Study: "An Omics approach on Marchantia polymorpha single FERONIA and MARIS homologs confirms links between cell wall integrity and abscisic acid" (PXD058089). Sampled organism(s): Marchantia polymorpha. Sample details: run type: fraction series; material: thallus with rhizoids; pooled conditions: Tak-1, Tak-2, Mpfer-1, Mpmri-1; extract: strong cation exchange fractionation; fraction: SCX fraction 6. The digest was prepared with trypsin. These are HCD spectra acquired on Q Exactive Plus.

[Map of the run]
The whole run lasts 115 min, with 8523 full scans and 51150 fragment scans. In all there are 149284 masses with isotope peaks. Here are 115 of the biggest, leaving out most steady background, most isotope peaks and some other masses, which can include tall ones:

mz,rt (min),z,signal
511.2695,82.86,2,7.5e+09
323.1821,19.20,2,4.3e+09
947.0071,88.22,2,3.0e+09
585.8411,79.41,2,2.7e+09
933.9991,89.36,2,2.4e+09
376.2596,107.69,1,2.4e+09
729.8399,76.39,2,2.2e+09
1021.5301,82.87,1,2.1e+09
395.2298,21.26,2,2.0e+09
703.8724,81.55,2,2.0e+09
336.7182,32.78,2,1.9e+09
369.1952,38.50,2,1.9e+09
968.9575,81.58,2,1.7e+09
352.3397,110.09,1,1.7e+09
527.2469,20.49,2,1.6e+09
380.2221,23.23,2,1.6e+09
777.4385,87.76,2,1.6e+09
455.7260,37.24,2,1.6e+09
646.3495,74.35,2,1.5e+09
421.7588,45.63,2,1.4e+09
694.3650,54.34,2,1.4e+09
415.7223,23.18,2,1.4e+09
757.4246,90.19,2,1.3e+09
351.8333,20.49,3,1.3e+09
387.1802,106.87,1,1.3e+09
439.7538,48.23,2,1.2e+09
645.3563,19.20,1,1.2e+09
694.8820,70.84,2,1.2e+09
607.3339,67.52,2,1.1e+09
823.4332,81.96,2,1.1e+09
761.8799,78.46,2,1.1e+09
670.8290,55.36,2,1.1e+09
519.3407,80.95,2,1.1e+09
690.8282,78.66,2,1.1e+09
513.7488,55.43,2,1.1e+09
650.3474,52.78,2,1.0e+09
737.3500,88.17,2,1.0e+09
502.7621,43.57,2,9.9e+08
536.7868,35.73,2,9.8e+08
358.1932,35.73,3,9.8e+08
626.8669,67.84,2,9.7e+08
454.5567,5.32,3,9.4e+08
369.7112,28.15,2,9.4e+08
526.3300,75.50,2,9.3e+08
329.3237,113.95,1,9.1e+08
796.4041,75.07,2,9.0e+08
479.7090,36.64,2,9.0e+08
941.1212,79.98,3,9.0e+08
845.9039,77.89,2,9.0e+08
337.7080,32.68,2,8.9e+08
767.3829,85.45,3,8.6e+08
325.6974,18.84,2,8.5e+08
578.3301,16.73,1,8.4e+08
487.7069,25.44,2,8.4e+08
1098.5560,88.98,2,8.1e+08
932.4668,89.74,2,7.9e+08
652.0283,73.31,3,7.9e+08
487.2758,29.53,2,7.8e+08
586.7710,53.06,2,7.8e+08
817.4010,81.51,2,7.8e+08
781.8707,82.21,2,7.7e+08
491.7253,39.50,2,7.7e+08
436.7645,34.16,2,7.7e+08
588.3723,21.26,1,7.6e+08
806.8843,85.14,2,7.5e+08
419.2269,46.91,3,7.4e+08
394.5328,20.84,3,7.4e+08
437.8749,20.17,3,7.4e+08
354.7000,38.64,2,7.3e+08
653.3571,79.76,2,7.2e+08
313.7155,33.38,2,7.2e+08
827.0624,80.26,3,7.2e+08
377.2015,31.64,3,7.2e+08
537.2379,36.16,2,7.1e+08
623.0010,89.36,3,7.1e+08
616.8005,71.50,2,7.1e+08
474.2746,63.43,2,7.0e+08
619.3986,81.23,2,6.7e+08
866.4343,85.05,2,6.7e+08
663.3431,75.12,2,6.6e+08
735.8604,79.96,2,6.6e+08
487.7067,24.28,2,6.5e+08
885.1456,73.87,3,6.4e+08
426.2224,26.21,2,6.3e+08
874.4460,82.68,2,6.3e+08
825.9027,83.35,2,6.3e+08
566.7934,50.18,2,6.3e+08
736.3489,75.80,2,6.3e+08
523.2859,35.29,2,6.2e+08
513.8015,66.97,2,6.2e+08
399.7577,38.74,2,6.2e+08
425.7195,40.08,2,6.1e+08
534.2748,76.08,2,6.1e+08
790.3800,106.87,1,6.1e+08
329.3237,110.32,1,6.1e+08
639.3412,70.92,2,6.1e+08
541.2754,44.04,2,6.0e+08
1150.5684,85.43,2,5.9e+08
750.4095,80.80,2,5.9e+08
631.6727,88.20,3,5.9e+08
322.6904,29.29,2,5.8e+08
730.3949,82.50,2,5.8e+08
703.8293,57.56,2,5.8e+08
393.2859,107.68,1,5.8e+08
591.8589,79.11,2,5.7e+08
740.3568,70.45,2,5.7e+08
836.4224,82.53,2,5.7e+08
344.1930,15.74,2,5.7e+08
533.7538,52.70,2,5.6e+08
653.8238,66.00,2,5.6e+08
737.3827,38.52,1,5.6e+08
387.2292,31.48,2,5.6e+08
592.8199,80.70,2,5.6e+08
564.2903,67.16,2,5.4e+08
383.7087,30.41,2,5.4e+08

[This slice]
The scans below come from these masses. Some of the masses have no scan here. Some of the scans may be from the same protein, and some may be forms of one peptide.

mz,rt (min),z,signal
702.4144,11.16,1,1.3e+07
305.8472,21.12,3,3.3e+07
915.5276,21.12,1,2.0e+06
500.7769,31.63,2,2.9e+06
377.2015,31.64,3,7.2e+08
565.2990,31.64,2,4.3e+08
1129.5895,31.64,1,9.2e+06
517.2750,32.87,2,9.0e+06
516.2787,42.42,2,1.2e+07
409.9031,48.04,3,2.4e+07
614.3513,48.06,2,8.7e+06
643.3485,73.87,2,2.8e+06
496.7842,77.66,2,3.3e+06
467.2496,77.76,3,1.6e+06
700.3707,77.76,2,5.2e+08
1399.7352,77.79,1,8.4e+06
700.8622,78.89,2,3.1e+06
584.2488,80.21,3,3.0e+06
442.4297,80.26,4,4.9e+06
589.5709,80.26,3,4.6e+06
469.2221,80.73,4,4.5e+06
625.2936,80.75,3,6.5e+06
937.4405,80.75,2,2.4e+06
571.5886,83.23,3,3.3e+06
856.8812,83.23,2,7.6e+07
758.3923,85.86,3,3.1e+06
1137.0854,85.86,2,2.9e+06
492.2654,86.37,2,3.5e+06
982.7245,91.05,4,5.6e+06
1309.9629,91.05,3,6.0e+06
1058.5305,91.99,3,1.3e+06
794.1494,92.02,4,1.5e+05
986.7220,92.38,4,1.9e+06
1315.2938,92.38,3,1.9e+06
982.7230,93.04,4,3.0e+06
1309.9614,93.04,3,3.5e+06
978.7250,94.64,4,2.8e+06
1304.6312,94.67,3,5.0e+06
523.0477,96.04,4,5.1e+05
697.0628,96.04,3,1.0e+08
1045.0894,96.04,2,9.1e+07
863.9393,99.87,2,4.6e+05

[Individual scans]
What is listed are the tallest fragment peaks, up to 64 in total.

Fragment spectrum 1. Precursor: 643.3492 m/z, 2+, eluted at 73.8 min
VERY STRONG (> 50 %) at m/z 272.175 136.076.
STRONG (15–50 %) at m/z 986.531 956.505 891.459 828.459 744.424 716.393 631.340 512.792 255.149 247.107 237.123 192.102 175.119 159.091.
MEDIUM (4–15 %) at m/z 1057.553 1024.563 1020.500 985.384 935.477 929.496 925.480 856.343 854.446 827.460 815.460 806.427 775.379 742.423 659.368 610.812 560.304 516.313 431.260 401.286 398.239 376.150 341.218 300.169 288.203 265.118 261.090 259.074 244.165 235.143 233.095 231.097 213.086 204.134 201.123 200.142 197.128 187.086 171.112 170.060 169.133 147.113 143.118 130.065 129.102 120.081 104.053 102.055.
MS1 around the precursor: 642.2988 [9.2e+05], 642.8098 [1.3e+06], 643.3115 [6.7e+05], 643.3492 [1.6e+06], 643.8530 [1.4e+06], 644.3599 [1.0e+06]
Ions assigned: 102.055 (imm(E)), 129.102 (y1-H2O), 147.113 (y1), 159.091 (imm(W)), 204.134 (y2), 272.175 (a2), 300.169 (b2), 431.260 (y4), 560.304 (y5), 659.368 (y6), 716.393 (y7), 815.460 (y8), 929.496 (y9), 986.531 (y10)
Rank 1: WIGNVGVENIGK
Est. probability: 99%
Next best: n/a

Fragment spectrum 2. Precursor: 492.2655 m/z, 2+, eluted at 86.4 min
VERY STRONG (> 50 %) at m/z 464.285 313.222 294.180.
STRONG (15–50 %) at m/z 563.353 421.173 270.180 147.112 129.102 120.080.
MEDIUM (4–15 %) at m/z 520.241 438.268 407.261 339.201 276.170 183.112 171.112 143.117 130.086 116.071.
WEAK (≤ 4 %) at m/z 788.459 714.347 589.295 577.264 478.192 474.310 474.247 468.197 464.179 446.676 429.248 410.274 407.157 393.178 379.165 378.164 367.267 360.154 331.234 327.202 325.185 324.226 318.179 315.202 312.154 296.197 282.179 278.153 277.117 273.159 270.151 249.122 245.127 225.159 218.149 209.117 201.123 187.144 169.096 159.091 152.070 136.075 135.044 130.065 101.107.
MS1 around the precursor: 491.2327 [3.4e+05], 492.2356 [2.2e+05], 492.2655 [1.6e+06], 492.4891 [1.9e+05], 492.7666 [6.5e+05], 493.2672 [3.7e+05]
Ions assigned: 101.107 (imm(K)), 120.080 (imm(F)), 129.102 (y1-H2O), 130.086 (y1-NH3), 143.117 (a2), 147.112 (y1), 171.112 (b2), 270.180 (b3), 276.170 (y2-H2O), 282.179 (y5²⁺), 294.180 (y2), 318.179 (int. GIF), 393.178 (a4), 407.157 (int. GVC(triox)V), 407.261 (y3), 421.173 (b4), 464.285 (y4), 520.241 (b5), 563.353 (y5), 577.264 (b6), 714.347 (y6)
Rank 1: IGVC(triox)VGIFK
Est. probability: 90%
Next best: n/a

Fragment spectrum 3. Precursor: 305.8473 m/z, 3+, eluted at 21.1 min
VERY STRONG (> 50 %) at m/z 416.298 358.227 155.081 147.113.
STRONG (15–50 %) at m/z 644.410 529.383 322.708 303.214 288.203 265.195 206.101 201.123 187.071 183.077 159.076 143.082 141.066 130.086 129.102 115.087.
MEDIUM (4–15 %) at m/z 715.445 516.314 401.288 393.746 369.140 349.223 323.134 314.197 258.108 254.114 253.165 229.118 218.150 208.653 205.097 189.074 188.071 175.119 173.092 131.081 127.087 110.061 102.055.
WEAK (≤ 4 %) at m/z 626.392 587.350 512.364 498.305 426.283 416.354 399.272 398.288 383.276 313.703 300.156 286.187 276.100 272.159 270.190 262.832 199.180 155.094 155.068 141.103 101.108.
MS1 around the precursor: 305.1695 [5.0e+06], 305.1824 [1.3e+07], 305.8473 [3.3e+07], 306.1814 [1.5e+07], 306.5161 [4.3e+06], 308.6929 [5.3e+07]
Ions assigned: 101.108 (imm(K)), 102.055 (a1), 115.087 (int. AA-CO), 129.102 (y1-H2O), 130.086 (y1-NH3), 143.082 (int. AA), 147.113 (y1), 159.076 (int. AD-CO), 173.092 (a2), 183.077 (b2-H2O), 187.071 (int. AD), 201.123 (int. DI-CO), 208.653 (y3²⁺), 229.118 (int. DI), 254.114 (b3-H2O), 258.108 (int. AAD), 262.832 (y7³⁺), 265.195 (y4²⁺), 270.190 (int. IR), 286.187 (y2-NH3), 300.156 (int. ADI), 303.214 (y2), 313.703 (y5-H2O²⁺), 314.197 (y5-NH3²⁺), 322.708 (y5²⁺), 349.223 (y6-H2O²⁺), 358.227 (y6²⁺), 369.140 (b4-H2O), 383.276 (int. IIR), 393.746 (y7²⁺), 398.288 (y3-H2O), 399.272 (y3-NH3), 416.298 (y3), 498.305 (int. DIIR), 529.383 (y4), 626.392 (y5-H2O), 644.410 (y5), 715.445 (y6)
Rank 1: EAADIIRK
Est. probability: 99%
Next best: n/a

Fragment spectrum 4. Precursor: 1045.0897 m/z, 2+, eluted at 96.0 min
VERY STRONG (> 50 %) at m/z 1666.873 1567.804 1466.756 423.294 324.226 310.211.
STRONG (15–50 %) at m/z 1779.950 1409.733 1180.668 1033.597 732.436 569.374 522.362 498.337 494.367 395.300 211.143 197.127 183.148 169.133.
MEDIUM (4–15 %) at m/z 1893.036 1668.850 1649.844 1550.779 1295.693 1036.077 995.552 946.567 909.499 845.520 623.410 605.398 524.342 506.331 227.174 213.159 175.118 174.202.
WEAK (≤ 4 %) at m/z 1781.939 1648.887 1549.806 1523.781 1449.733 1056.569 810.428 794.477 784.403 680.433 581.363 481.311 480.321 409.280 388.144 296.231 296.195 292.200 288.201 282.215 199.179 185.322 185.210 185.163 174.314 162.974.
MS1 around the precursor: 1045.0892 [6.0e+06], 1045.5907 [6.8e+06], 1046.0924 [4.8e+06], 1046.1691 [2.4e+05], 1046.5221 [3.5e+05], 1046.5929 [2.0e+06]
Ions assigned: 169.133 (a2), 175.118 (y1), 183.148 (int. PI-CO), 185.163 (int. IV-CO), 197.127 (b2), 199.179 (int. II-CO), 211.143 (int. PI), 213.159 (int. IV), 227.174 (int. II), 282.215 (a3), 288.201 (y2), 292.200 (b3-H2O), 310.211 (b3), 324.226 (int. PII), 388.144 (int. TGND), 395.300 (a4), 423.294 (b4), 481.311 (y4-NH3), 494.367 (a5), 498.337 (y4), 522.362 (b5), 524.342 (int. PIIVT), 569.374 (y5), 581.363 (int. PIIVTG), 605.398 (b6-H2O), 623.410 (b6), 680.433 (b7), 732.436 (y6), 784.403 (y14²⁺), 794.477 (b8), 845.520 (y7), 909.499 (b9), 946.567 (y8), 995.552 (y18²⁺), 1033.597 (y9), 1036.077 (prec-H2O²⁺), 1056.569 (b10), 1180.668 (y10), 1295.693 (y11), 1409.733 (y12), 1449.733 (y13-NH3), 1466.756 (y13), 1549.806 (y14-H2O), 1550.779 (y14-NH3), 1567.804 (y14), 1649.844 (y15-NH3), 1666.873 (y15), 1779.950 (y16), 1893.036 (y17)
Rank 1: VPIIVTGNDFSTLYAPLIR
Est. probability: 99%
Next best: n/a

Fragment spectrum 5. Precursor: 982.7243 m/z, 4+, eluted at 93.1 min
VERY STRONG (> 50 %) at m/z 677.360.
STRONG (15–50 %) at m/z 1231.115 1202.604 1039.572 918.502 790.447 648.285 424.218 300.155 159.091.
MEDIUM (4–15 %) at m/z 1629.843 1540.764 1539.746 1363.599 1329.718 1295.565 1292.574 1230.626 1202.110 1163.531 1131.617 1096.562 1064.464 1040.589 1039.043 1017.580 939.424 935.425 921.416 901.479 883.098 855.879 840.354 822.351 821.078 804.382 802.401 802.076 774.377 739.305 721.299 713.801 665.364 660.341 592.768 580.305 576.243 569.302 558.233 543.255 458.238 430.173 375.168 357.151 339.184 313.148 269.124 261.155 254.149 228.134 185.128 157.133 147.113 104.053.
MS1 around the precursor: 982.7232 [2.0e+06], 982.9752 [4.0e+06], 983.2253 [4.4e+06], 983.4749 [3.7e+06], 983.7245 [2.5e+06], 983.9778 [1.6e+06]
Ions assigned: 104.053 (imm(M)), 147.113 (y1), 157.133 (int. IA-CO), 185.128 (int. IA), 228.134 (int. NI), 254.149 (int. PGV), 261.155 (y2), 300.155 (int. IAD), 313.148 (int. NPT), 339.184 (y6²⁺), 357.151 (int. NNQ), 375.168 (int. LM(ox)N), 424.218 (y3), 430.173 (b5-H2O), 558.233 (b6-H2O), 576.243 (b6), 580.305 (y5), 660.341 (y6-NH3), 665.364 (y12²⁺), 677.360 (y6), 721.299 (b7-H2O), 739.305 (b7), 790.447 (y7), 822.351 (b8-H2O), 840.354 (b8), 901.479 (y8-NH3), 918.502 (y8), 921.416 (b9-H2O), 939.424 (b9), 1017.580 (y9), 1131.617 (y10), 1202.110 (y22²⁺), 1202.604 (y22²⁺ iso1), 1295.565 (b12), 1329.718 (y12), 1540.764 (y14-H2O), 1629.843 (y15)
Rank 1: MGGTTQYTVNNQMVNATLM(ox)NIADNPTNVQLPGVYNK
Est. probability: 85%
Next best: other - 15%

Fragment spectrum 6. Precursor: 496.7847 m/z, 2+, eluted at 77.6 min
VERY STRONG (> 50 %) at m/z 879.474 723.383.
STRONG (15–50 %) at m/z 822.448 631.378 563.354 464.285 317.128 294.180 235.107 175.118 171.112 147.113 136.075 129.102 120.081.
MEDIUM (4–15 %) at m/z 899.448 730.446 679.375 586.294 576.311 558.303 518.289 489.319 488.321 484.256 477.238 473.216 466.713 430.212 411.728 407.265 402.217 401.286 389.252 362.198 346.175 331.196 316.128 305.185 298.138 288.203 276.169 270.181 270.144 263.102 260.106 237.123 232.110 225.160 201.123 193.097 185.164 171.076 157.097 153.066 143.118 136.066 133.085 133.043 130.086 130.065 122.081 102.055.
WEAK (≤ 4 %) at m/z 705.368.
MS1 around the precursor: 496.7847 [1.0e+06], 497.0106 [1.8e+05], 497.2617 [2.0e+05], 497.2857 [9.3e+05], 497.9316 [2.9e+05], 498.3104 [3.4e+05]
Against scan 2, the neutral mass is about 9.04 Da heavier. Shared peaks include that scan's b2, b3, y1, y2, y3, y4 and y5. Moved by the same mass: scan 2's b4 to 430.212, b6 to 586.294, y6 to 723.383.
Ions assigned: 120.081 (imm(F)), 129.102 (y1-H2O), 130.086 (y1-NH3), 133.043 (imm(C(cam))), 143.118 (a2), 147.113 (y1), 157.097 (int. GV), 171.112 (b2), 232.110 (int. VC(cam)-CO), 260.106 (int. VC(cam)), 270.181 (b3), 276.169 (y2-H2O), 294.180 (y2), 317.128 (int. GVC(cam)), 362.198 (y6²⁺), 389.252 (y3-H2O), 402.217 (a4), 407.265 (y3), 411.728 (y7²⁺), 430.212 (b4), 464.285 (y4), 558.303 (a6), 563.354 (y5), 586.294 (b6), 723.383 (y6), 822.448 (y7), 879.474 (y8)
Rank 1: IGVC(cam)VGIFK
Est. probability: 99%
Next best: n/a

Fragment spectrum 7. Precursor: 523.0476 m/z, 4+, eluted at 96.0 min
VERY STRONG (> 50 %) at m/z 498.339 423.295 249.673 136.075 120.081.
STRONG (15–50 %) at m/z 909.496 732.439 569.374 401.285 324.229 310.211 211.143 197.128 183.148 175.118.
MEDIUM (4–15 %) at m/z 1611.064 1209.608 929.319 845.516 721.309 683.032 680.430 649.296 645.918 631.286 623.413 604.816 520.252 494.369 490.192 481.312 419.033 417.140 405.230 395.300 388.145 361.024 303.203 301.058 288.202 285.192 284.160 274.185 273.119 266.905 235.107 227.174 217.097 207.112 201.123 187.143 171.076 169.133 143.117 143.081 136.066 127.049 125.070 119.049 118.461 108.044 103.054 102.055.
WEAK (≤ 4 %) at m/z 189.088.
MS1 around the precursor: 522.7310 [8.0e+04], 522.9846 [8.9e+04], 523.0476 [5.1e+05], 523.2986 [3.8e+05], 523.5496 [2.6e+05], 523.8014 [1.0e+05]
The same neutral mass as scan 4, at another charge and at about the same time. Recurring here: scan 4's b7, b9, y1, y2, y4, y5, y6 and y7.
Ions assigned: 120.081 (imm(F)), 136.075 (imm(Y)), 169.133 (a2), 171.076 (int. ST-H2O), 175.118 (y1), 183.148 (int. PI-CO), 189.088 (int. ST), 197.128 (b2), 201.123 (int. VT), 207.112 (int. FS-CO), 211.143 (int. PI), 217.097 (int. FS-H2O), 227.174 (int. II), 235.107 (int. FS), 249.673 (y4²⁺), 273.119 (int. TGN), 285.192 (y5²⁺), 288.202 (y2), 310.211 (b3), 324.229 (int. PII), 388.145 (int. TGND), 395.300 (a4), 401.285 (y3), 423.295 (b4), 481.312 (y4-NH3), 498.339 (y4), 569.374 (y5), 623.413 (b6), 680.430 (b7), 732.439 (y6), 845.516 (y7), 909.496 (b9)
Rank 1: VPIIVTGNDFSTLYAPLIR
Est. probability: 99%
Next best: n/a

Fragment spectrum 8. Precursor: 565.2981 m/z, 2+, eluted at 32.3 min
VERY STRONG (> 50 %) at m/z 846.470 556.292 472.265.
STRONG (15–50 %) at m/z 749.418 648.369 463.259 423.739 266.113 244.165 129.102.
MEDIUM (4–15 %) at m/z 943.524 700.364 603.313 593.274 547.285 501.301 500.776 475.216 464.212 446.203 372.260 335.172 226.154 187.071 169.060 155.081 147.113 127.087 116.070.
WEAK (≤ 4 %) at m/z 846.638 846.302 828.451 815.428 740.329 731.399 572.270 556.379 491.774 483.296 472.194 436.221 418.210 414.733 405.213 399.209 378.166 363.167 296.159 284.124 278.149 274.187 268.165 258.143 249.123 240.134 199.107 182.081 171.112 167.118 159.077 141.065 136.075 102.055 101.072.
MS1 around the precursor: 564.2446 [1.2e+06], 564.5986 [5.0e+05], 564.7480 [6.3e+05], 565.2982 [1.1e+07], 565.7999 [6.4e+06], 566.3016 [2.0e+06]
Ions assigned: 102.055 (a1), 127.087 (int. GP-CO), 129.102 (y1-H2O), 147.113 (y1), 155.081 (int. GP), 159.077 (a2), 169.060 (b2-H2O), 171.112 (int. PT-CO), 187.071 (b2), 199.107 (int. PT), 226.154 (y2-H2O), 240.134 (int. EK-H2O), 244.165 (y2), 249.123 (int. TF), 258.143 (int. EK), 266.113 (b3-H2O), 278.149 (int. PPT-H2O), 284.124 (b3), 296.159 (int. PPT), 363.167 (b4-H2O), 372.260 (y3), 378.166 (int. TFE), 405.213 (int. FEK), 414.733 (y7-H2O²⁺), 423.739 (y7²⁺), 463.259 (y8-H2O²⁺), 464.212 (b5-H2O), 472.265 (y8²⁺), 475.216 (int. PTFE), 483.296 (y4-H2O), 491.774 (y9-H2O²⁺), 500.776 (y9²⁺), 501.301 (y4), 556.292 (prec-H2O²⁺), 572.270 (int. PPTFE), 603.313 (int. PTFEK), 648.369 (y5), 700.364 (int. PPTFEK), 740.329 (b7-H2O), 749.418 (y6), 846.470 (y7), 943.524 (y8)
Rank 1: EGPPTFEKPK
Est. probability: 99%
Next best: n/a

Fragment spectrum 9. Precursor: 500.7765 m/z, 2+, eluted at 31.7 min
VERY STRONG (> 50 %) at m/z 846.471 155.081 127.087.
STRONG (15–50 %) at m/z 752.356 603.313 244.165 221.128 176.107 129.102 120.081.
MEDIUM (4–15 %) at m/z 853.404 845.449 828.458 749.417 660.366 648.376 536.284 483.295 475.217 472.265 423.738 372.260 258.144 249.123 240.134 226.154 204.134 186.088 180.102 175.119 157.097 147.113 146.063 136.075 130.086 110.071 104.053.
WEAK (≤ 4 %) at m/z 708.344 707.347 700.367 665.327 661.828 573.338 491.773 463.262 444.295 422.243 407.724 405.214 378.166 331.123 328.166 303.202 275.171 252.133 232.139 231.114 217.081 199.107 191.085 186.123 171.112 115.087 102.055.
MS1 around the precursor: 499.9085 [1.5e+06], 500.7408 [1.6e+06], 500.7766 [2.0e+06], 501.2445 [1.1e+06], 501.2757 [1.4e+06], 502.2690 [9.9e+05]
Relative to scan 8, this peptide measures about 129.04 Da lighter. The two peak together, so the shorter may have broken off the longer in the ion source. Shared peaks include that scan's y1, y2, y3, y5, y6, y7, y7²⁺ and y8²⁺. Moved by the same mass: that scan's b3 to 155.081 (b2 here).
Ions assigned: 102.055 (imm(E)), 120.081 (imm(F)), 127.087 (a2), 129.102 (y1-H2O), 130.086 (y1-NH3), 147.113 (y1), 155.081 (b2), 171.112 (int. PT-CO), 199.107 (int. PT), 221.128 (int. TF-CO), 226.154 (y2-H2O), 231.114 (int. TF-H2O), 240.134 (int. EK-H2O), 244.165 (y2), 249.123 (int. TF), 252.133 (b3), 258.144 (int. EK), 372.260 (y3), 378.166 (int. TFE), 405.214 (int. FEK), 423.738 (y7²⁺), 463.262 (y8-H2O²⁺), 472.265 (y8²⁺), 475.217 (int. PTFE), 483.295 (y4-H2O), 491.773 (prec-H2O²⁺), 603.313 (int. PTFEK), 648.376 (y5), 700.367 (int. PPTFEK), 749.417 (y6), 828.458 (y7-H2O), 846.471 (y7)
Rank 1: GPPTFEKPK
Est. probability: 99%
Next best: n/a

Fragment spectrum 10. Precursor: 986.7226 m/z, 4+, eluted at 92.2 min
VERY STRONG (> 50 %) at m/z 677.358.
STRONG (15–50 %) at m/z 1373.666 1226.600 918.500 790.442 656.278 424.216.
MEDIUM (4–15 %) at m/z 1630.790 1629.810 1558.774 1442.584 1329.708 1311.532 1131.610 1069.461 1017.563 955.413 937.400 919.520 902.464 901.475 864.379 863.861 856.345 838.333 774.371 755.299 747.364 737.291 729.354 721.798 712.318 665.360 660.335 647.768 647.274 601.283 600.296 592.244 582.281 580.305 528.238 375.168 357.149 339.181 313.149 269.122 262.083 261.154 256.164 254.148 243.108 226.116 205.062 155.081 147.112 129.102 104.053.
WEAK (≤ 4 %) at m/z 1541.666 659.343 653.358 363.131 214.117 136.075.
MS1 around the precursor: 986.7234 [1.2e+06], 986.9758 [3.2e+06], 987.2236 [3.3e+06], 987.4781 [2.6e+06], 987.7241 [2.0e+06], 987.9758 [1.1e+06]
Relative to scan 5, this peptide measures about 15.99 Da heavier. Recurring here: that scan's y6²⁺, y7, y8, y9, y10, y12, y12²⁺ and y15. Moved by the same mass: that scan's b7 to 755.299, b8 to 856.345, b9 to 955.413.
Ions assigned: 104.053 (imm(M)), 129.102 (y1-H2O), 136.075 (imm(Y)), 147.112 (y1), 155.081 (int. PG), 205.062 (b2), 214.117 (int. VN), 243.108 (int. NQ), 254.148 (int. PGV), 261.154 (y2), 262.083 (b3), 313.149 (int. NPT), 339.181 (y6²⁺), 357.149 (int. NNQ), 363.131 (b4), 375.168 (int. LM(ox)N), 424.216 (y3), 528.238 (b6-CH4SO), 580.305 (y5), 653.358 (int. PTNVQL), 660.335 (y6-NH3), 665.360 (y12²⁺), 677.358 (y6), 737.291 (b7-H2O), 755.299 (b7), 790.442 (y7), 838.333 (b8-H2O), 856.345 (b8), 901.475 (y8-NH3), 918.500 (y8), 937.400 (b9-H2O), 955.413 (b9), 1017.563 (y9), 1069.461 (b10), 1131.610 (y10), 1329.708 (y12), 1442.584 (b13), 1541.666 (b14), 1558.774 (y14), 1629.810 (y15)
Rank 1: M(ox)GGTTQYTVNNQMVNATLM(ox)NIADNPTNVQLPGVYNK
Est. probability: 98%
Next best: n/a

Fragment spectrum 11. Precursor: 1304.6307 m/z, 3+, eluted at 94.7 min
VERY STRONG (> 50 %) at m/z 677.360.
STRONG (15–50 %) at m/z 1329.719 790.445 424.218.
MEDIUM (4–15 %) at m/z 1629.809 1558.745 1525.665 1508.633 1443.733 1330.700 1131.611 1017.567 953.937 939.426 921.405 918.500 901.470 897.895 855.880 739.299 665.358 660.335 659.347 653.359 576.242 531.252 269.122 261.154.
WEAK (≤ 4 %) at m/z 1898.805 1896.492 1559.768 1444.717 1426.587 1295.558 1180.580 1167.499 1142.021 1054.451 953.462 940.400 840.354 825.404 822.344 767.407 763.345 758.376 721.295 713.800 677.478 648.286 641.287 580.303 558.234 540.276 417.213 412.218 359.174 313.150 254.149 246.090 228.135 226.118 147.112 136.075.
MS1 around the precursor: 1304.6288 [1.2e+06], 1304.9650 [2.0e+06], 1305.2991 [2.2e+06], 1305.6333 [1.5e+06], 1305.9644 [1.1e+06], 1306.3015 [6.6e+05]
Relative to scan 5, the neutral mass is about 16.00 Da lighter. Shared peaks include scan 5's y6, y7, y8, y9, y10, y12, y12²⁺ and y15.
Ions assigned: 136.075 (imm(Y)), 147.112 (y1), 228.135 (int. NI), 246.090 (b3), 254.149 (int. PGV), 261.154 (y2), 313.150 (int. NPT), 359.174 (int. QMV), 412.218 (int. PTNV), 417.213 (int. ATLM), 424.218 (y3), 531.252 (int. PGVYN), 540.276 (int. PTNVQ), 558.234 (b6-H2O), 576.242 (b6), 580.303 (y5), 653.359 (int. PTNVQL), 660.335 (y6-NH3), 665.358 (y12²⁺), 677.360 (y6), 721.295 (b7-H2O), 739.299 (b7), 790.445 (y7), 822.344 (b8-H2O), 840.354 (b8), 901.470 (y8-NH3), 918.500 (y8), 921.405 (b9-H2O), 939.426 (b9), 1017.567 (y9), 1131.611 (y10), 1167.499 (b11), 1295.558 (b12), 1329.719 (y12), 1426.587 (b13), 1443.733 (y13), 1508.633 (b14-NH3), 1525.665 (b14), 1629.809 (y15)
Rank 1: MGGTTQYTVNNQMVNATLMNIADNPTNVQLPGVYNK
Est. probability: 99%
Next best: n/a

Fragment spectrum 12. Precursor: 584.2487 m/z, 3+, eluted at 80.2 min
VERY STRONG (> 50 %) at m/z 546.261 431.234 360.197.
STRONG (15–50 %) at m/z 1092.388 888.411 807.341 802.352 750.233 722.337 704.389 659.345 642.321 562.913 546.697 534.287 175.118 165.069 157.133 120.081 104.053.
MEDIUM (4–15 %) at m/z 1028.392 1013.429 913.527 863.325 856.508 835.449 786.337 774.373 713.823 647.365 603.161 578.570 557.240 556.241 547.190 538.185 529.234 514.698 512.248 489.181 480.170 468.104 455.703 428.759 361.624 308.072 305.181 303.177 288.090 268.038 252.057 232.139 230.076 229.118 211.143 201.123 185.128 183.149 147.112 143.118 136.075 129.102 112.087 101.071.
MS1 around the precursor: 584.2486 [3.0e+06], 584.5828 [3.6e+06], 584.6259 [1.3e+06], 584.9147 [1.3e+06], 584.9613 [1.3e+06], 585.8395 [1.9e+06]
Ions assigned: no assignments
Rank 1: unknown

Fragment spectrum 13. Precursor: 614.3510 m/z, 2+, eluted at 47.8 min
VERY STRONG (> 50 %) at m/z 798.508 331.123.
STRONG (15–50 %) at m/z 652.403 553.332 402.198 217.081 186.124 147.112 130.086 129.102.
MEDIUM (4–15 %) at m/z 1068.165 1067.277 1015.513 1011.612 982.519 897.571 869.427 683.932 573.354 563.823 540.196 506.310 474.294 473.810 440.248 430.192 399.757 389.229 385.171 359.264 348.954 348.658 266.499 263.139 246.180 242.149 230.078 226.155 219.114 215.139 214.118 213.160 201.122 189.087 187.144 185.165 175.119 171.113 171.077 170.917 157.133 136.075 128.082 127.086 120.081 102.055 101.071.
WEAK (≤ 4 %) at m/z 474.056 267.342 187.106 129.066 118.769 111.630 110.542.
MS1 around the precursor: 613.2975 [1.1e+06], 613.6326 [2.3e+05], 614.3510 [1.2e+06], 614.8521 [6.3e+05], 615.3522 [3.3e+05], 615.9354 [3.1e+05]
Ions assigned: 129.102 (y1-H2O), 130.086 (y1-NH3), 147.112 (y1), 185.165 (int. IV-CO), 186.124 (int. NV-CO), 189.087 (a2), 213.160 (int. IV), 214.118 (int. NV), 217.081 (b2), 226.155 (int. PK), 230.078 (int. DN), 246.180 (y2), 331.123 (b3), 359.264 (y3), 399.757 (y7²⁺), 402.198 (a4), 430.192 (b4), 440.248 (int. PKVD), 474.294 (y4), 506.310 (y9²⁺), 553.332 (int. PKVDI), 563.823 (y10²⁺), 573.354 (y5), 652.403 (int. PKVDIV), 798.508 (y7), 869.427 (b8), 897.571 (y8), 982.519 (b9), 1011.612 (y9)
Rank 1: TDNVPKVDIVK
Est. probability: 99%
Next best: n/a

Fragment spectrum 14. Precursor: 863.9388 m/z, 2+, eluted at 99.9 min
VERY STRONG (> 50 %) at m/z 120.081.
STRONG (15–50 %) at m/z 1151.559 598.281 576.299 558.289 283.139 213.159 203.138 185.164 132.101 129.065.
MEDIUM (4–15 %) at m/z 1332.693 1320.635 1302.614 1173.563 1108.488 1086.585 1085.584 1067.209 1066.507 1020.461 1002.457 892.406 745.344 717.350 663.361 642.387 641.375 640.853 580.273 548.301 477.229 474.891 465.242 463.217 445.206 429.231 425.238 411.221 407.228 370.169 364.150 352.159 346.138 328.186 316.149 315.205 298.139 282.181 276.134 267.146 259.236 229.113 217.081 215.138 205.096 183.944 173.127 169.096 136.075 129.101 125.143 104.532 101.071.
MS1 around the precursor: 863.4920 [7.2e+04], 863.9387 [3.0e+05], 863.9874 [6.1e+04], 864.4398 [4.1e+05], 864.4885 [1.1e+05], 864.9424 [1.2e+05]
Ions assigned: 101.071 (imm(Q)), 120.081 (imm(F)), 132.101 (y1), 185.164 (a2), 203.138 (y2), 213.159 (b2), 276.134 (int. FGA), 283.139 (int. PGQ), 298.139 (int. VDT-H2O), 316.149 (int. VDT), 328.186 (b3), 346.138 (int. DTF-H2O), 364.150 (int. DTF), 370.169 (int. PGQS), 407.228 (y4), 411.221 (b4-H2O), 429.231 (b4), 463.217 (int. VDTF), 548.301 (a5), 558.289 (b5-H2O), 576.299 (b5), 598.281 (int. PGQSID), 1151.559 (y11), 1173.563 (b11), 1302.614 (b12-H2O), 1320.635 (b12)
Rank 1: LVDTFPGQSIDFFGAL
Est. probability: 99%
Next best: n/a

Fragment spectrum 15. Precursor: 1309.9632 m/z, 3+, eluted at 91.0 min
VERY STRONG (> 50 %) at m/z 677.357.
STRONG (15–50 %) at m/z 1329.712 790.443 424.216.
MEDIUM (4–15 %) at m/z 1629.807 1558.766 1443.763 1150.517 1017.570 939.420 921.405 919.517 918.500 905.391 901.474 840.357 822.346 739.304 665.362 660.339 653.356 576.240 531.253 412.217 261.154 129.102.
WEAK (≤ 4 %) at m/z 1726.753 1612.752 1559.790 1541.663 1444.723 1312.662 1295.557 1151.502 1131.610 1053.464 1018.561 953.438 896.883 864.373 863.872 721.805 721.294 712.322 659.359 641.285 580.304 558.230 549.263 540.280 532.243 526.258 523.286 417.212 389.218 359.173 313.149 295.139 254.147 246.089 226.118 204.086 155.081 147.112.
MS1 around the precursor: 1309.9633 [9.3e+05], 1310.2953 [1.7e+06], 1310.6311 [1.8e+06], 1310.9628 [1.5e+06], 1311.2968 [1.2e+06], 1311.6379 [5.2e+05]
The same neutral mass as scan 5, at another charge, but 2 min earlier. A modification may sit on another residue here, which would move the fragments between the two sites. Recurring here: that scan's y6, y7, y8, y9, y10, y12, y12²⁺ and y15.
Ions assigned: 129.102 (y1-H2O), 147.112 (y1), 155.081 (int. PG), 246.089 (b3), 254.147 (int. PGV), 261.154 (y2), 295.139 (int. NPT-H2O), 313.149 (int. NPT), 359.173 (int. LMN), 412.217 (int. PTNV), 417.212 (int. ATLM), 424.216 (y3), 523.286 (y4), 531.253 (int. PGVYN), 558.230 (b6-H2O), 576.240 (b6), 580.304 (y5), 653.356 (int. PTNVQL), 660.339 (y6-NH3), 665.362 (y12²⁺), 677.357 (y6), 721.294 (b7-H2O), 739.304 (b7), 790.443 (y7), 822.346 (b8-H2O), 840.357 (b8), 901.474 (y8-NH3), 918.500 (y8), 921.405 (b9-H2O), 939.420 (b9), 1017.570 (y9), 1053.464 (b10), 1131.610 (y10), 1295.557 (b12), 1329.712 (y12), 1443.763 (y13), 1541.663 (b14), 1558.766 (y14), 1629.807 (y15), 1726.753 (b16)
Rank 1: MGGTTQYTVNNQM(ox)VNATLMNIADNPTNVQLPGVYNK
Est. probability: 98%
Next best: n/a

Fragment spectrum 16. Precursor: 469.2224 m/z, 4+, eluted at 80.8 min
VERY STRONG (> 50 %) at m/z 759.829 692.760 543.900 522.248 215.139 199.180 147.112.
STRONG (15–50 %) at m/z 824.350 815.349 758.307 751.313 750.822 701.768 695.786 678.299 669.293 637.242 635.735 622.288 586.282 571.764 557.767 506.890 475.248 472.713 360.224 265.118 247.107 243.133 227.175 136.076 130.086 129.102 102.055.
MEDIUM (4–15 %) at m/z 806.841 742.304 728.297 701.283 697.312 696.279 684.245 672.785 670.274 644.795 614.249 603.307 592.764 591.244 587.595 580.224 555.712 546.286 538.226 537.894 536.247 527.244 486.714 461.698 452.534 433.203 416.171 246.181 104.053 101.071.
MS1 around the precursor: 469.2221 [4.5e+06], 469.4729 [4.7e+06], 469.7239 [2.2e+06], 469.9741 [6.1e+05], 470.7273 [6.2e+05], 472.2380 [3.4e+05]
Ions assigned: 101.071 (imm(Q)), 102.055 (imm(E)), 104.053 (imm(M)), 129.102 (y1-H2O), 130.086 (y1-NH3), 136.076 (imm(Y)), 147.112 (y1), 199.180 (a2), 215.139 (int. LE-CO), 227.175 (b2), 243.133 (int. LE), 246.181 (y2), 360.224 (y3), 461.698 (y8-H2O²⁺), 475.248 (y4), 527.244 (y9²⁺), 586.282 (y5-NH3), 592.764 (y10²⁺), 603.307 (y5), 669.293 (y12-H2O²⁺), 678.299 (y12²⁺), 750.822 (y13-H2O²⁺), 751.313 (y13-NH3²⁺), 759.829 (y13²⁺), 815.349 (y14-H2O²⁺), 824.350 (y14²⁺)
Rank 1: LLEYGNMLVAEQDNVK and a calcium ion in place of two protons (+37.947 Da), position not fixed by the fragments
Est. probability: 90%
Next best: n/a

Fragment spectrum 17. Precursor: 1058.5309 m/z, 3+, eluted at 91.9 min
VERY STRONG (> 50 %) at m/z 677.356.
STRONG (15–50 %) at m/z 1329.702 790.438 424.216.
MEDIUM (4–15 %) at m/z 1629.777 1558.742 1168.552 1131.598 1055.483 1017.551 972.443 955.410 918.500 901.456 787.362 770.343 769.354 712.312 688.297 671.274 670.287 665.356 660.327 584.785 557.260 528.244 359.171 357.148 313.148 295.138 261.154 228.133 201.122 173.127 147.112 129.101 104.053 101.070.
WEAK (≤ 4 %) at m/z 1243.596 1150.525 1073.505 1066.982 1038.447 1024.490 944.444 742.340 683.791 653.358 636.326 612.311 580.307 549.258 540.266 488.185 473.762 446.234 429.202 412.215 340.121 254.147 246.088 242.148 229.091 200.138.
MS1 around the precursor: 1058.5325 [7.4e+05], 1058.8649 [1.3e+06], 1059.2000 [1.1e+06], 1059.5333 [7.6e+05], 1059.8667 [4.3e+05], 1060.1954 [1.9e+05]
Against scan 11, this peptide measures about 738.30 Da lighter. The peaks in common include that scan's y6, y7, y8, y9, y10, y12, y12²⁺ and y15. Shifted by that mass: scan 11's b9 to 201.122 (b2 here), b11 to 429.202 (b4 here), b12 to 557.260 (b5 here), b13 to 688.297 (b6 here), b14 to 787.362 (b7 here).
Ions assigned: 101.070 (imm(Q)), 104.053 (imm(M)), 129.101 (y1-H2O), 147.112 (y1), 173.127 (a2), 200.138 (int. NI-CO), 201.122 (b2), 228.133 (int. NI), 229.091 (int. NN), 242.148 (int. QL), 246.088 (int. MN), 254.147 (int. PGV), 261.154 (y2), 295.138 (int. NPT-H2O), 313.148 (int. NPT), 357.148 (int. NNQ), 359.171 (int. QMV), 412.215 (int. PTNV), 424.216 (y3), 429.202 (b4), 488.185 (int. NNQM), 557.260 (b5), 580.307 (y5), 653.358 (int. PTNVQL), 660.327 (y6-NH3), 665.356 (y12²⁺), 670.287 (b6-H2O), 671.274 (b6-NH3), 677.356 (y6), 688.297 (b6), 769.354 (b7-H2O), 770.343 (b7-NH3), 787.362 (b7), 790.438 (y7), 901.456 (y8-NH3), 918.500 (y8), 955.410 (b9-NH3), 972.443 (b9), 1017.551 (y9), 1055.483 (b10-H2O), 1073.505 (b10), 1131.598 (y10), 1168.552 (b11-H2O), 1329.702 (y12), 1558.742 (y14), 1629.777 (y15)
Rank 1: TVNNQMVNATLMNIADNPTNVQLPGVYNK
Est. probability: 99%
Next best: n/a

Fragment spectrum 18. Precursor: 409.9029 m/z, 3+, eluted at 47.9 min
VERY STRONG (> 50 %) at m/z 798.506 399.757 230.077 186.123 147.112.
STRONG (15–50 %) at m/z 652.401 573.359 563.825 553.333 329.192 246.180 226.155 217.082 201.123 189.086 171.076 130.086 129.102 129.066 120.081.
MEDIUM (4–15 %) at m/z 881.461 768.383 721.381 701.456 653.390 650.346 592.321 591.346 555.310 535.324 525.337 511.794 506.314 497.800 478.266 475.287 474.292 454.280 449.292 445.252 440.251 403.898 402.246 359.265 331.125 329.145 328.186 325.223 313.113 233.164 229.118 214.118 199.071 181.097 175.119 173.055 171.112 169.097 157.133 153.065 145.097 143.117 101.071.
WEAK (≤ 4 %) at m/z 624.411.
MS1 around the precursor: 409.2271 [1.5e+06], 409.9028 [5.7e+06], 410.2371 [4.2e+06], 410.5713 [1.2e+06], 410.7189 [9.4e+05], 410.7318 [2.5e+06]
The same neutral mass as scan 13, at another charge and at about the same time. Recurring here: scan 13's y2, y3, y4, y5, y7, y7²⁺, y9²⁺ and y10²⁺.
Ions assigned: 129.102 (y1-H2O), 130.086 (y1-NH3), 147.112 (y1), 186.123 (int. NV-CO), 189.086 (a2), 199.071 (b2-H2O), 201.123 (int. DI-CO), 214.118 (int. NV), 217.082 (b2), 226.155 (int. PK), 229.118 (int. DI), 230.077 (int. DN), 246.180 (y2), 313.113 (b3-H2O), 325.223 (int. VPK), 328.186 (int. VDI), 329.145 (int. DNV), 331.125 (b3), 359.265 (y3), 399.757 (y7²⁺), 403.898 (prec-H2O³⁺), 440.251 (int. PKVD), 449.292 (y8²⁺), 474.292 (y4), 497.800 (y9-NH3²⁺), 506.314 (y9²⁺), 553.333 (int. PKVDI), 555.310 (y10-NH3²⁺), 563.825 (y10²⁺), 573.359 (y5), 652.401 (int. PKVDIV), 701.456 (y6), 798.506 (y7)
Rank 1: TDNVPKVDIVK
Est. probability: 99%
Next best: n/a

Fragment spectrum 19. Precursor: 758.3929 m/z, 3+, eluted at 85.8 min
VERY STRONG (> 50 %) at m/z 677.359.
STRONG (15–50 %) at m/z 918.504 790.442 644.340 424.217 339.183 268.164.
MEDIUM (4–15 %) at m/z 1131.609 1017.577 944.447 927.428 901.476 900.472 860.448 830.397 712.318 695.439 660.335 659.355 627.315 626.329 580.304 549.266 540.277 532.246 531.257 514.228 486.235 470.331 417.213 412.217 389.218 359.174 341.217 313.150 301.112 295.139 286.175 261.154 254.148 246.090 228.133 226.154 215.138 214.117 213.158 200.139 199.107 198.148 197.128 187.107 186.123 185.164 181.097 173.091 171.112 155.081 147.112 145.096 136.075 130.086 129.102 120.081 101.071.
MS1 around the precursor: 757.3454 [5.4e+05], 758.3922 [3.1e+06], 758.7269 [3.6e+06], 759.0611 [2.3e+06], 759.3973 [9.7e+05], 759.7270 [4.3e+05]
Against scan 17, the neutral mass is about 900.41 Da lighter. Shared peaks include scan 17's y1, y2, y3, y5, y6, y7, y8 and y10. Shifted by that mass: scan 17's b10 to 173.091 (b2 here).
Ions assigned: 101.071 (imm(Q)), 129.102 (y1-H2O), 130.086 (y1-NH3), 136.075 (imm(Y)), 145.096 (a2), 147.112 (y1), 155.081 (b2-H2O), 171.112 (int. PT-CO), 173.091 (b2), 181.097 (int. PT-H2O), 186.123 (int. NV-CO), 197.128 (int. TL-H2O), 199.107 (int. PT), 200.139 (int. NI-CO), 214.117 (int. NV), 215.138 (int. TL), 228.133 (int. NI), 246.090 (int. MN), 254.148 (int. PGV), 261.154 (y2), 268.164 (b3-H2O), 286.175 (b3), 295.139 (int. NPT-H2O), 301.112 (int. ADN), 313.150 (int. NPT), 339.183 (y6²⁺), 341.217 (int. VQL), 359.174 (int. LMN), 389.218 (a4), 412.217 (int. PTNV), 417.213 (b4), 424.217 (y3), 514.228 (b5-NH3), 531.257 (b5), 540.277 (int. PTNVQ), 580.304 (y5), 626.329 (b6-H2O), 627.315 (b6-NH3), 644.340 (b6), 660.335 (y6-NH3), 677.359 (y6), 790.442 (y7), 830.397 (b8), 901.476 (y8-NH3), 918.504 (y8), 927.428 (b9-NH3), 944.447 (b9), 1017.577 (y9), 1131.609 (y10)
Rank 1: ATLMNIADNPTNVQLPGVYNK
Est. probability: 99%
Next best: n/a

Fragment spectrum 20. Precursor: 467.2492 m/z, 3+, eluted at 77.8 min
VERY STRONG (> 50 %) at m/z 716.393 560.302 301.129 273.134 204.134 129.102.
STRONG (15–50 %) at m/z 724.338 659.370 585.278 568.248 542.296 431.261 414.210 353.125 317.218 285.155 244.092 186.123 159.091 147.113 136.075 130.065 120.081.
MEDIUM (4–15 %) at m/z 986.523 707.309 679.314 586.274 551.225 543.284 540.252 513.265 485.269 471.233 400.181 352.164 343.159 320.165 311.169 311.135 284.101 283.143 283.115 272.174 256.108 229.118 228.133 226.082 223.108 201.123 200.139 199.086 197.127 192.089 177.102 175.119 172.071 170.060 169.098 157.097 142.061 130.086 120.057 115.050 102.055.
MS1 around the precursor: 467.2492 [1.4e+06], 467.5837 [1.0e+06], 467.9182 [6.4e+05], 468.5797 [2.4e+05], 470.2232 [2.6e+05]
Compared with scan 1, this peptide measures about 114.04 Da heavier. The peaks in common include scan 1's y1, y2, y4, y5, y6, y7 and y10. Moved by the same mass: scan 1's b2 to 414.210 (b3 here).
Ions assigned: 102.055 (imm(E)), 129.102 (y1-H2O), 130.086 (y1-NH3), 147.113 (y1), 157.097 (int. VG), 159.091 (imm(W)), 172.071 (int. GN), 186.123 (y2-H2O), 200.139 (int. NI-CO), 201.123 (int. VE-CO), 204.134 (y2), 226.082 (int. EN-H2O), 228.133 (int. NI), 229.118 (int. VE), 244.092 (int. EN), 273.134 (a2), 283.115 (b2-H2O), 284.101 (b2-NH3), 285.155 (int. IGN), 301.129 (b2), 317.218 (y3), 343.159 (int. VEN), 400.181 (int. GVEN), 414.210 (b3), 431.261 (y4), 471.233 (b4), 542.296 (y5-H2O), 560.302 (y5), 568.248 (b5-NH3), 585.278 (b5), 659.370 (y6), 716.393 (y7), 724.338 (b7-NH3), 986.523 (y10)
Rank 1: NWIGNVGVENIGK
Est. probability: 99%
Next best: n/a

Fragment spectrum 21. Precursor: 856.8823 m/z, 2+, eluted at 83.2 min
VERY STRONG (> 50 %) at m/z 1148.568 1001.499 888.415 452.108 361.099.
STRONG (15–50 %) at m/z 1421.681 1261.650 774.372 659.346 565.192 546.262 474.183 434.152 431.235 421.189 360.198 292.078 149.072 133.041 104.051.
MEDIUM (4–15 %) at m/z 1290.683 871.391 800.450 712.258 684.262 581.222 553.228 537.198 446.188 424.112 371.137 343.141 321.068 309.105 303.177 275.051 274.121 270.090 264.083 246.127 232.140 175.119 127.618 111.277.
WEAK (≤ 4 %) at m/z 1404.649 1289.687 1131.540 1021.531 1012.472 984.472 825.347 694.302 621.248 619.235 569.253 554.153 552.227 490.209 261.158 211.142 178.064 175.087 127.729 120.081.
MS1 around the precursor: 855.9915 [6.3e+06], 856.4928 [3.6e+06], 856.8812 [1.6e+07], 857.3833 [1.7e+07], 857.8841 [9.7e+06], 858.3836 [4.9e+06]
Ions assigned: 104.051 (imm(M)), 120.081 (imm(F)), 175.119 (y1), 232.140 (y2), 246.127 (int. C(cam)L-CO), 261.158 (int. LF), 264.083 (a2), 274.121 (int. C(cam)L), 292.078 (b2), 303.177 (y3), 321.068 (int. C(cam)C(cam)), 360.198 (y4), 421.189 (int. C(cam)LF), 424.112 (a3), 431.235 (y5), 434.152 (int. C(cam)C(cam)L), 452.108 (b3), 537.198 (a4), 546.262 (y6), 565.192 (b4), 581.222 (int. C(cam)C(cam)LF), 659.346 (y7), 684.262 (a5), 712.258 (b5), 774.372 (y8), 825.347 (b6), 871.391 (y9-NH3), 888.415 (y9), 984.472 (y10-NH3), 1001.499 (y10), 1131.540 (y11-NH3), 1148.568 (y11), 1261.650 (y12), 1404.649 (y13-NH3), 1421.681 (y13)
Rank 1: MC(cam)C(cam)LFINDLDAGAGR
Est. probability: 99%
Next best: n/a

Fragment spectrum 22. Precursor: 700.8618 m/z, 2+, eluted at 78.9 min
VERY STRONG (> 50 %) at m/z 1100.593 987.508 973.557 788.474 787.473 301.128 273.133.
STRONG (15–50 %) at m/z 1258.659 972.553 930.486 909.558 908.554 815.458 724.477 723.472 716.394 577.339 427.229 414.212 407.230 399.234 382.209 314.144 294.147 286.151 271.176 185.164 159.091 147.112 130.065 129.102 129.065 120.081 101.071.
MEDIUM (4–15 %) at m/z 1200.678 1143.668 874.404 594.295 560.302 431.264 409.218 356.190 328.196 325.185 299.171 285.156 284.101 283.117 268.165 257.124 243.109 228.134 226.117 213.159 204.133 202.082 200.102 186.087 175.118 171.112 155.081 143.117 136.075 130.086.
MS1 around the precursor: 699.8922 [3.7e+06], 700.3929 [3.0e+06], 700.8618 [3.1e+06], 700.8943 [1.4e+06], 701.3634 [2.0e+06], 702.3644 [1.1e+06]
Relative to scan 20, the neutral mass is about 0.98 Da heavier. The peaks in common include scan 20's b2, b3, y1, y2, y4, y5 and y7. Shifted by that mass: that scan's y10 to 987.508.
Ions assigned: 129.102 (y1-H2O), 130.086 (y1-NH3), 147.112 (y1), 159.091 (imm(W)), 204.133 (y2), 273.133 (a2), 283.117 (b2-H2O), 284.101 (b2-NH3), 285.156 (int. NIG), 301.128 (b2), 414.212 (b3), 431.264 (y4), 560.302 (y5), 716.394 (y7), 815.458 (y8), 930.486 (y9), 987.508 (y10), 1100.593 (y11)
Rank 1: NWIGN(deam)VGVENIGK
Est. probability: 99%
Next best: n/a

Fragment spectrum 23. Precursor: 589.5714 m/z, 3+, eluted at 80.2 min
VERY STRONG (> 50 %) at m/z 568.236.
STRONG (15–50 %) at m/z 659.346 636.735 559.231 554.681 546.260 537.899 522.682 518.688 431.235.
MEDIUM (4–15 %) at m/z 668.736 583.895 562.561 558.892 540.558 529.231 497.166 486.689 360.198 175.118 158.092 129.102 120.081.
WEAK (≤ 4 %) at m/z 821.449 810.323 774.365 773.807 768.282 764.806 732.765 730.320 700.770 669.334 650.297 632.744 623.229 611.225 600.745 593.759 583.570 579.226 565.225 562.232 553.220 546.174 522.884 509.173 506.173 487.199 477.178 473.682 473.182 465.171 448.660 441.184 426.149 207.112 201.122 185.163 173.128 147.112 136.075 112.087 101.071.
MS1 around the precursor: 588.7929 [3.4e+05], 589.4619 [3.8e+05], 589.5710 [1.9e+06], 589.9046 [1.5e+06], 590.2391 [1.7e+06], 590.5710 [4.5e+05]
Compared with scan 21, the neutral mass is about 53.94 Da heavier. The peaks in common include scan 21's y1, y4, y5, y6 and y7.
Ions assigned: 112.087 (imm(R-NH3)), 120.081 (imm(F)), 158.092 (y1-NH3), 175.118 (y1), 360.198 (y4), 431.235 (y5), 529.231 (y6-NH3), 540.558 (y14³⁺), 546.260 (y6), 568.236 (prec-CH4SO³⁺), 583.570 (prec-H2O³⁺), 583.895 (prec-NH3³⁺), 593.759 (y11²⁺), 650.297 (y12²⁺), 659.346 (y7), 730.320 (y13²⁺), 810.323 (y14²⁺)
Rank 1: M(ox)C(cam)C(cam)LFINDLDAGAGR plus a calcium ion in place of two protons (+37.947 Da), site not determined
Est. probability: 90%
Next best: n/a

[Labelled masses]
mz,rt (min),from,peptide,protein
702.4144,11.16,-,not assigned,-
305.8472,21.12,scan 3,EAADIIRK,"Ribulose bisphosphate carboxylase/oxygenase activase, chloroplastic (A0A176WIP6)"
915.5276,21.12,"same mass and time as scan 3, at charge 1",EAADIIRK,"Ribulose bisphosphate carboxylase/oxygenase activase, chloroplastic (A0A176WIP6)"
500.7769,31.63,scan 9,GPPTFEKPK,"Ribulose bisphosphate carboxylase/oxygenase activase, chloroplastic (A0A176WIP6)"
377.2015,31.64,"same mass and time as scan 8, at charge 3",EGPPTFEKPK,"Ribulose bisphosphate carboxylase/oxygenase activase, chloroplastic (A0A176WIP6)"
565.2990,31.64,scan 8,EGPPTFEKPK,"Ribulose bisphosphate carboxylase/oxygenase activase, chloroplastic (A0A176WIP6)"
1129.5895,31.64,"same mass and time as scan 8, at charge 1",EGPPTFEKPK,"Ribulose bisphosphate carboxylase/oxygenase activase, chloroplastic (A0A176WIP6)"
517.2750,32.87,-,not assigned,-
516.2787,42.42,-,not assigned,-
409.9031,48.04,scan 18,TDNVPKVDIVK,"Ribulose bisphosphate carboxylase/oxygenase activase, chloroplastic (A0A176WIP6)"
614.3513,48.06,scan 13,TDNVPKVDIVK,"Ribulose bisphosphate carboxylase/oxygenase activase, chloroplastic (A0A176WIP6)"
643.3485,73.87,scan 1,WIGNVGVENIGK,"Ribulose bisphosphate carboxylase/oxygenase activase, chloroplastic (A0A176WIP6)"
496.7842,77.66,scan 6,IGVC(cam)VGIFK,"Ribulose bisphosphate carboxylase/oxygenase activase, chloroplastic (A0A176WIP6)"
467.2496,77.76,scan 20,NWIGNVGVENIGK,"Ribulose bisphosphate carboxylase/oxygenase activase, chloroplastic (A0A176WIP6)"
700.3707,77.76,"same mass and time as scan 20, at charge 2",NWIGNVGVENIGK,"Ribulose bisphosphate carboxylase/oxygenase activase, chloroplastic (A0A176WIP6)"
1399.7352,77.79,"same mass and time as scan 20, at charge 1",NWIGNVGVENIGK,"Ribulose bisphosphate carboxylase/oxygenase activase, chloroplastic (A0A176WIP6)"
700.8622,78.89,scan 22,NWIGN(deam)VGVENIGK,"Ribulose bisphosphate carboxylase/oxygenase activase, chloroplastic (A0A176WIP6)"
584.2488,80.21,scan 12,not assigned,-
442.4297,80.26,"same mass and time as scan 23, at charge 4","M(ox)C(cam)C(cam)LFINDLDAGAGR and a calcium ion in place of two protons (+37.947 Da), position not fixed by the fragments","Ribulose bisphosphate carboxylase/oxygenase activase, chloroplastic (A0A176WIP6)"
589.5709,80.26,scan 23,"M(ox)C(cam)C(cam)LFINDLDAGAGR and a calcium ion in place of two protons (+37.947 Da), position not fixed by the fragments","Ribulose bisphosphate carboxylase/oxygenase activase, chloroplastic (A0A176WIP6)"
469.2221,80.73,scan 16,"LLEYGNMLVAEQDNVK plus a calcium ion in place of two protons (+37.947 Da), site not determined","Ribulose bisphosphate carboxylase/oxygenase activase, chloroplastic (A0A176WIP6)"
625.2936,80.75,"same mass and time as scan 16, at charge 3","LLEYGNMLVAEQDNVK plus a calcium ion in place of two protons (+37.947 Da), site not determined","Ribulose bisphosphate carboxylase/oxygenase activase, chloroplastic (A0A176WIP6)"
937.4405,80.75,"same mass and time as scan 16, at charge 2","LLEYGNMLVAEQDNVK, carrying a calcium ion in place of two protons (+37.947 Da) at an undetermined site","Ribulose bisphosphate carboxylase/oxygenase activase, chloroplastic (A0A176WIP6)"
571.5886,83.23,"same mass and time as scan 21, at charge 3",MC(cam)C(cam)LFINDLDAGAGR,"Ribulose bisphosphate carboxylase/oxygenase activase, chloroplastic (A0A176WIP6)"
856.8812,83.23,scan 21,MC(cam)C(cam)LFINDLDAGAGR,"Ribulose bisphosphate carboxylase/oxygenase activase, chloroplastic (A0A176WIP6)"
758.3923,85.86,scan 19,ATLMNIADNPTNVQLPGVYNK,"Ribulose bisphosphate carboxylase/oxygenase activase, chloroplastic (A0A176WIP6)"
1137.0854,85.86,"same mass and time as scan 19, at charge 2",ATLMNIADNPTNVQLPGVYNK,"Ribulose bisphosphate carboxylase/oxygenase activase, chloroplastic (A0A176WIP6)"
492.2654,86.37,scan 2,IGVC(triox)VGIFK,"Ribulose bisphosphate carboxylase/oxygenase activase, chloroplastic (A0A176WIP6)"
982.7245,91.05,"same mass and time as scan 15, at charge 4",MGGTTQYTVNNQM(ox)VNATLMNIADNPTNVQLPGVYNK,"Ribulose bisphosphate carboxylase/oxygenase activase, chloroplastic (A0A176WIP6)"
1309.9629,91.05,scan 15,MGGTTQYTVNNQM(ox)VNATLMNIADNPTNVQLPGVYNK,"Ribulose bisphosphate carboxylase/oxygenase activase, chloroplastic (A0A176WIP6)"
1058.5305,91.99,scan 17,TVNNQMVNATLMNIADNPTNVQLPGVYNK,"Ribulose bisphosphate carboxylase/oxygenase activase, chloroplastic (A0A176WIP6)"
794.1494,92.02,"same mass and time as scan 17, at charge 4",TVNNQMVNATLMNIADNPTNVQLPGVYNK,"Ribulose bisphosphate carboxylase/oxygenase activase, chloroplastic (A0A176WIP6)"
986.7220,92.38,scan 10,M(ox)GGTTQYTVNNQMVNATLM(ox)NIADNPTNVQLPGVYNK,"Ribulose bisphosphate carboxylase/oxygenase activase, chloroplastic (A0A176WIP6)"
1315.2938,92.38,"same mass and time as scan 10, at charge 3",M(ox)GGTTQYTVNNQMVNATLM(ox)NIADNPTNVQLPGVYNK,"Ribulose bisphosphate carboxylase/oxygenase activase, chloroplastic (A0A176WIP6)"
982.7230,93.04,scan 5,MGGTTQYTVNNQMVNATLM(ox)NIADNPTNVQLPGVYNK,"Ribulose bisphosphate carboxylase/oxygenase activase, chloroplastic (A0A176WIP6)"
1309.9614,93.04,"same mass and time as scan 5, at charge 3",MGGTTQYTVNNQMVNATLM(ox)NIADNPTNVQLPGVYNK,"Ribulose bisphosphate carboxylase/oxygenase activase, chloroplastic (A0A176WIP6)"
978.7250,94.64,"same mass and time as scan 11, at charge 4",MGGTTQYTVNNQMVNATLMNIADNPTNVQLPGVYNK,"Ribulose bisphosphate carboxylase/oxygenase activase, chloroplastic (A0A176WIP6)"
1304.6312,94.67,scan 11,MGGTTQYTVNNQMVNATLMNIADNPTNVQLPGVYNK,"Ribulose bisphosphate carboxylase/oxygenase activase, chloroplastic (A0A176WIP6)"
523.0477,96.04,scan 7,VPIIVTGNDFSTLYAPLIR,"Ribulose bisphosphate carboxylase/oxygenase activase, chloroplastic (A0A176WIP6)"
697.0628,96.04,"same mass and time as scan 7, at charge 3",VPIIVTGNDFSTLYAPLIR,"Ribulose bisphosphate carboxylase/oxygenase activase, chloroplastic (A0A176WIP6)"
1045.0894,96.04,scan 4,VPIIVTGNDFSTLYAPLIR,"Ribulose bisphosphate carboxylase/oxygenase activase, chloroplastic (A0A176WIP6)"
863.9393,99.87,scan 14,LVDTFPGQSIDFFGAL,"Ribulose bisphosphate carboxylase/oxygenase activase, chloroplastic (A0A176WIP6)"

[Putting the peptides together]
- Scans 1, 2, 3, 4, 5, 6, 7, 8, 9, 10, 11, 13, 14, 15, 16, 17, 18, 19, 20, 21, 22 and 23: 14 peptides of Ribulose bisphosphate carboxylase/oxygenase activase, chloroplastic (AXG93_3242s1460, A0A176WIP6). These scans cover residues 212-219, 223-273, 279-297, 314-349, 360-372, 379-388 and 394-409 of its 479 residues.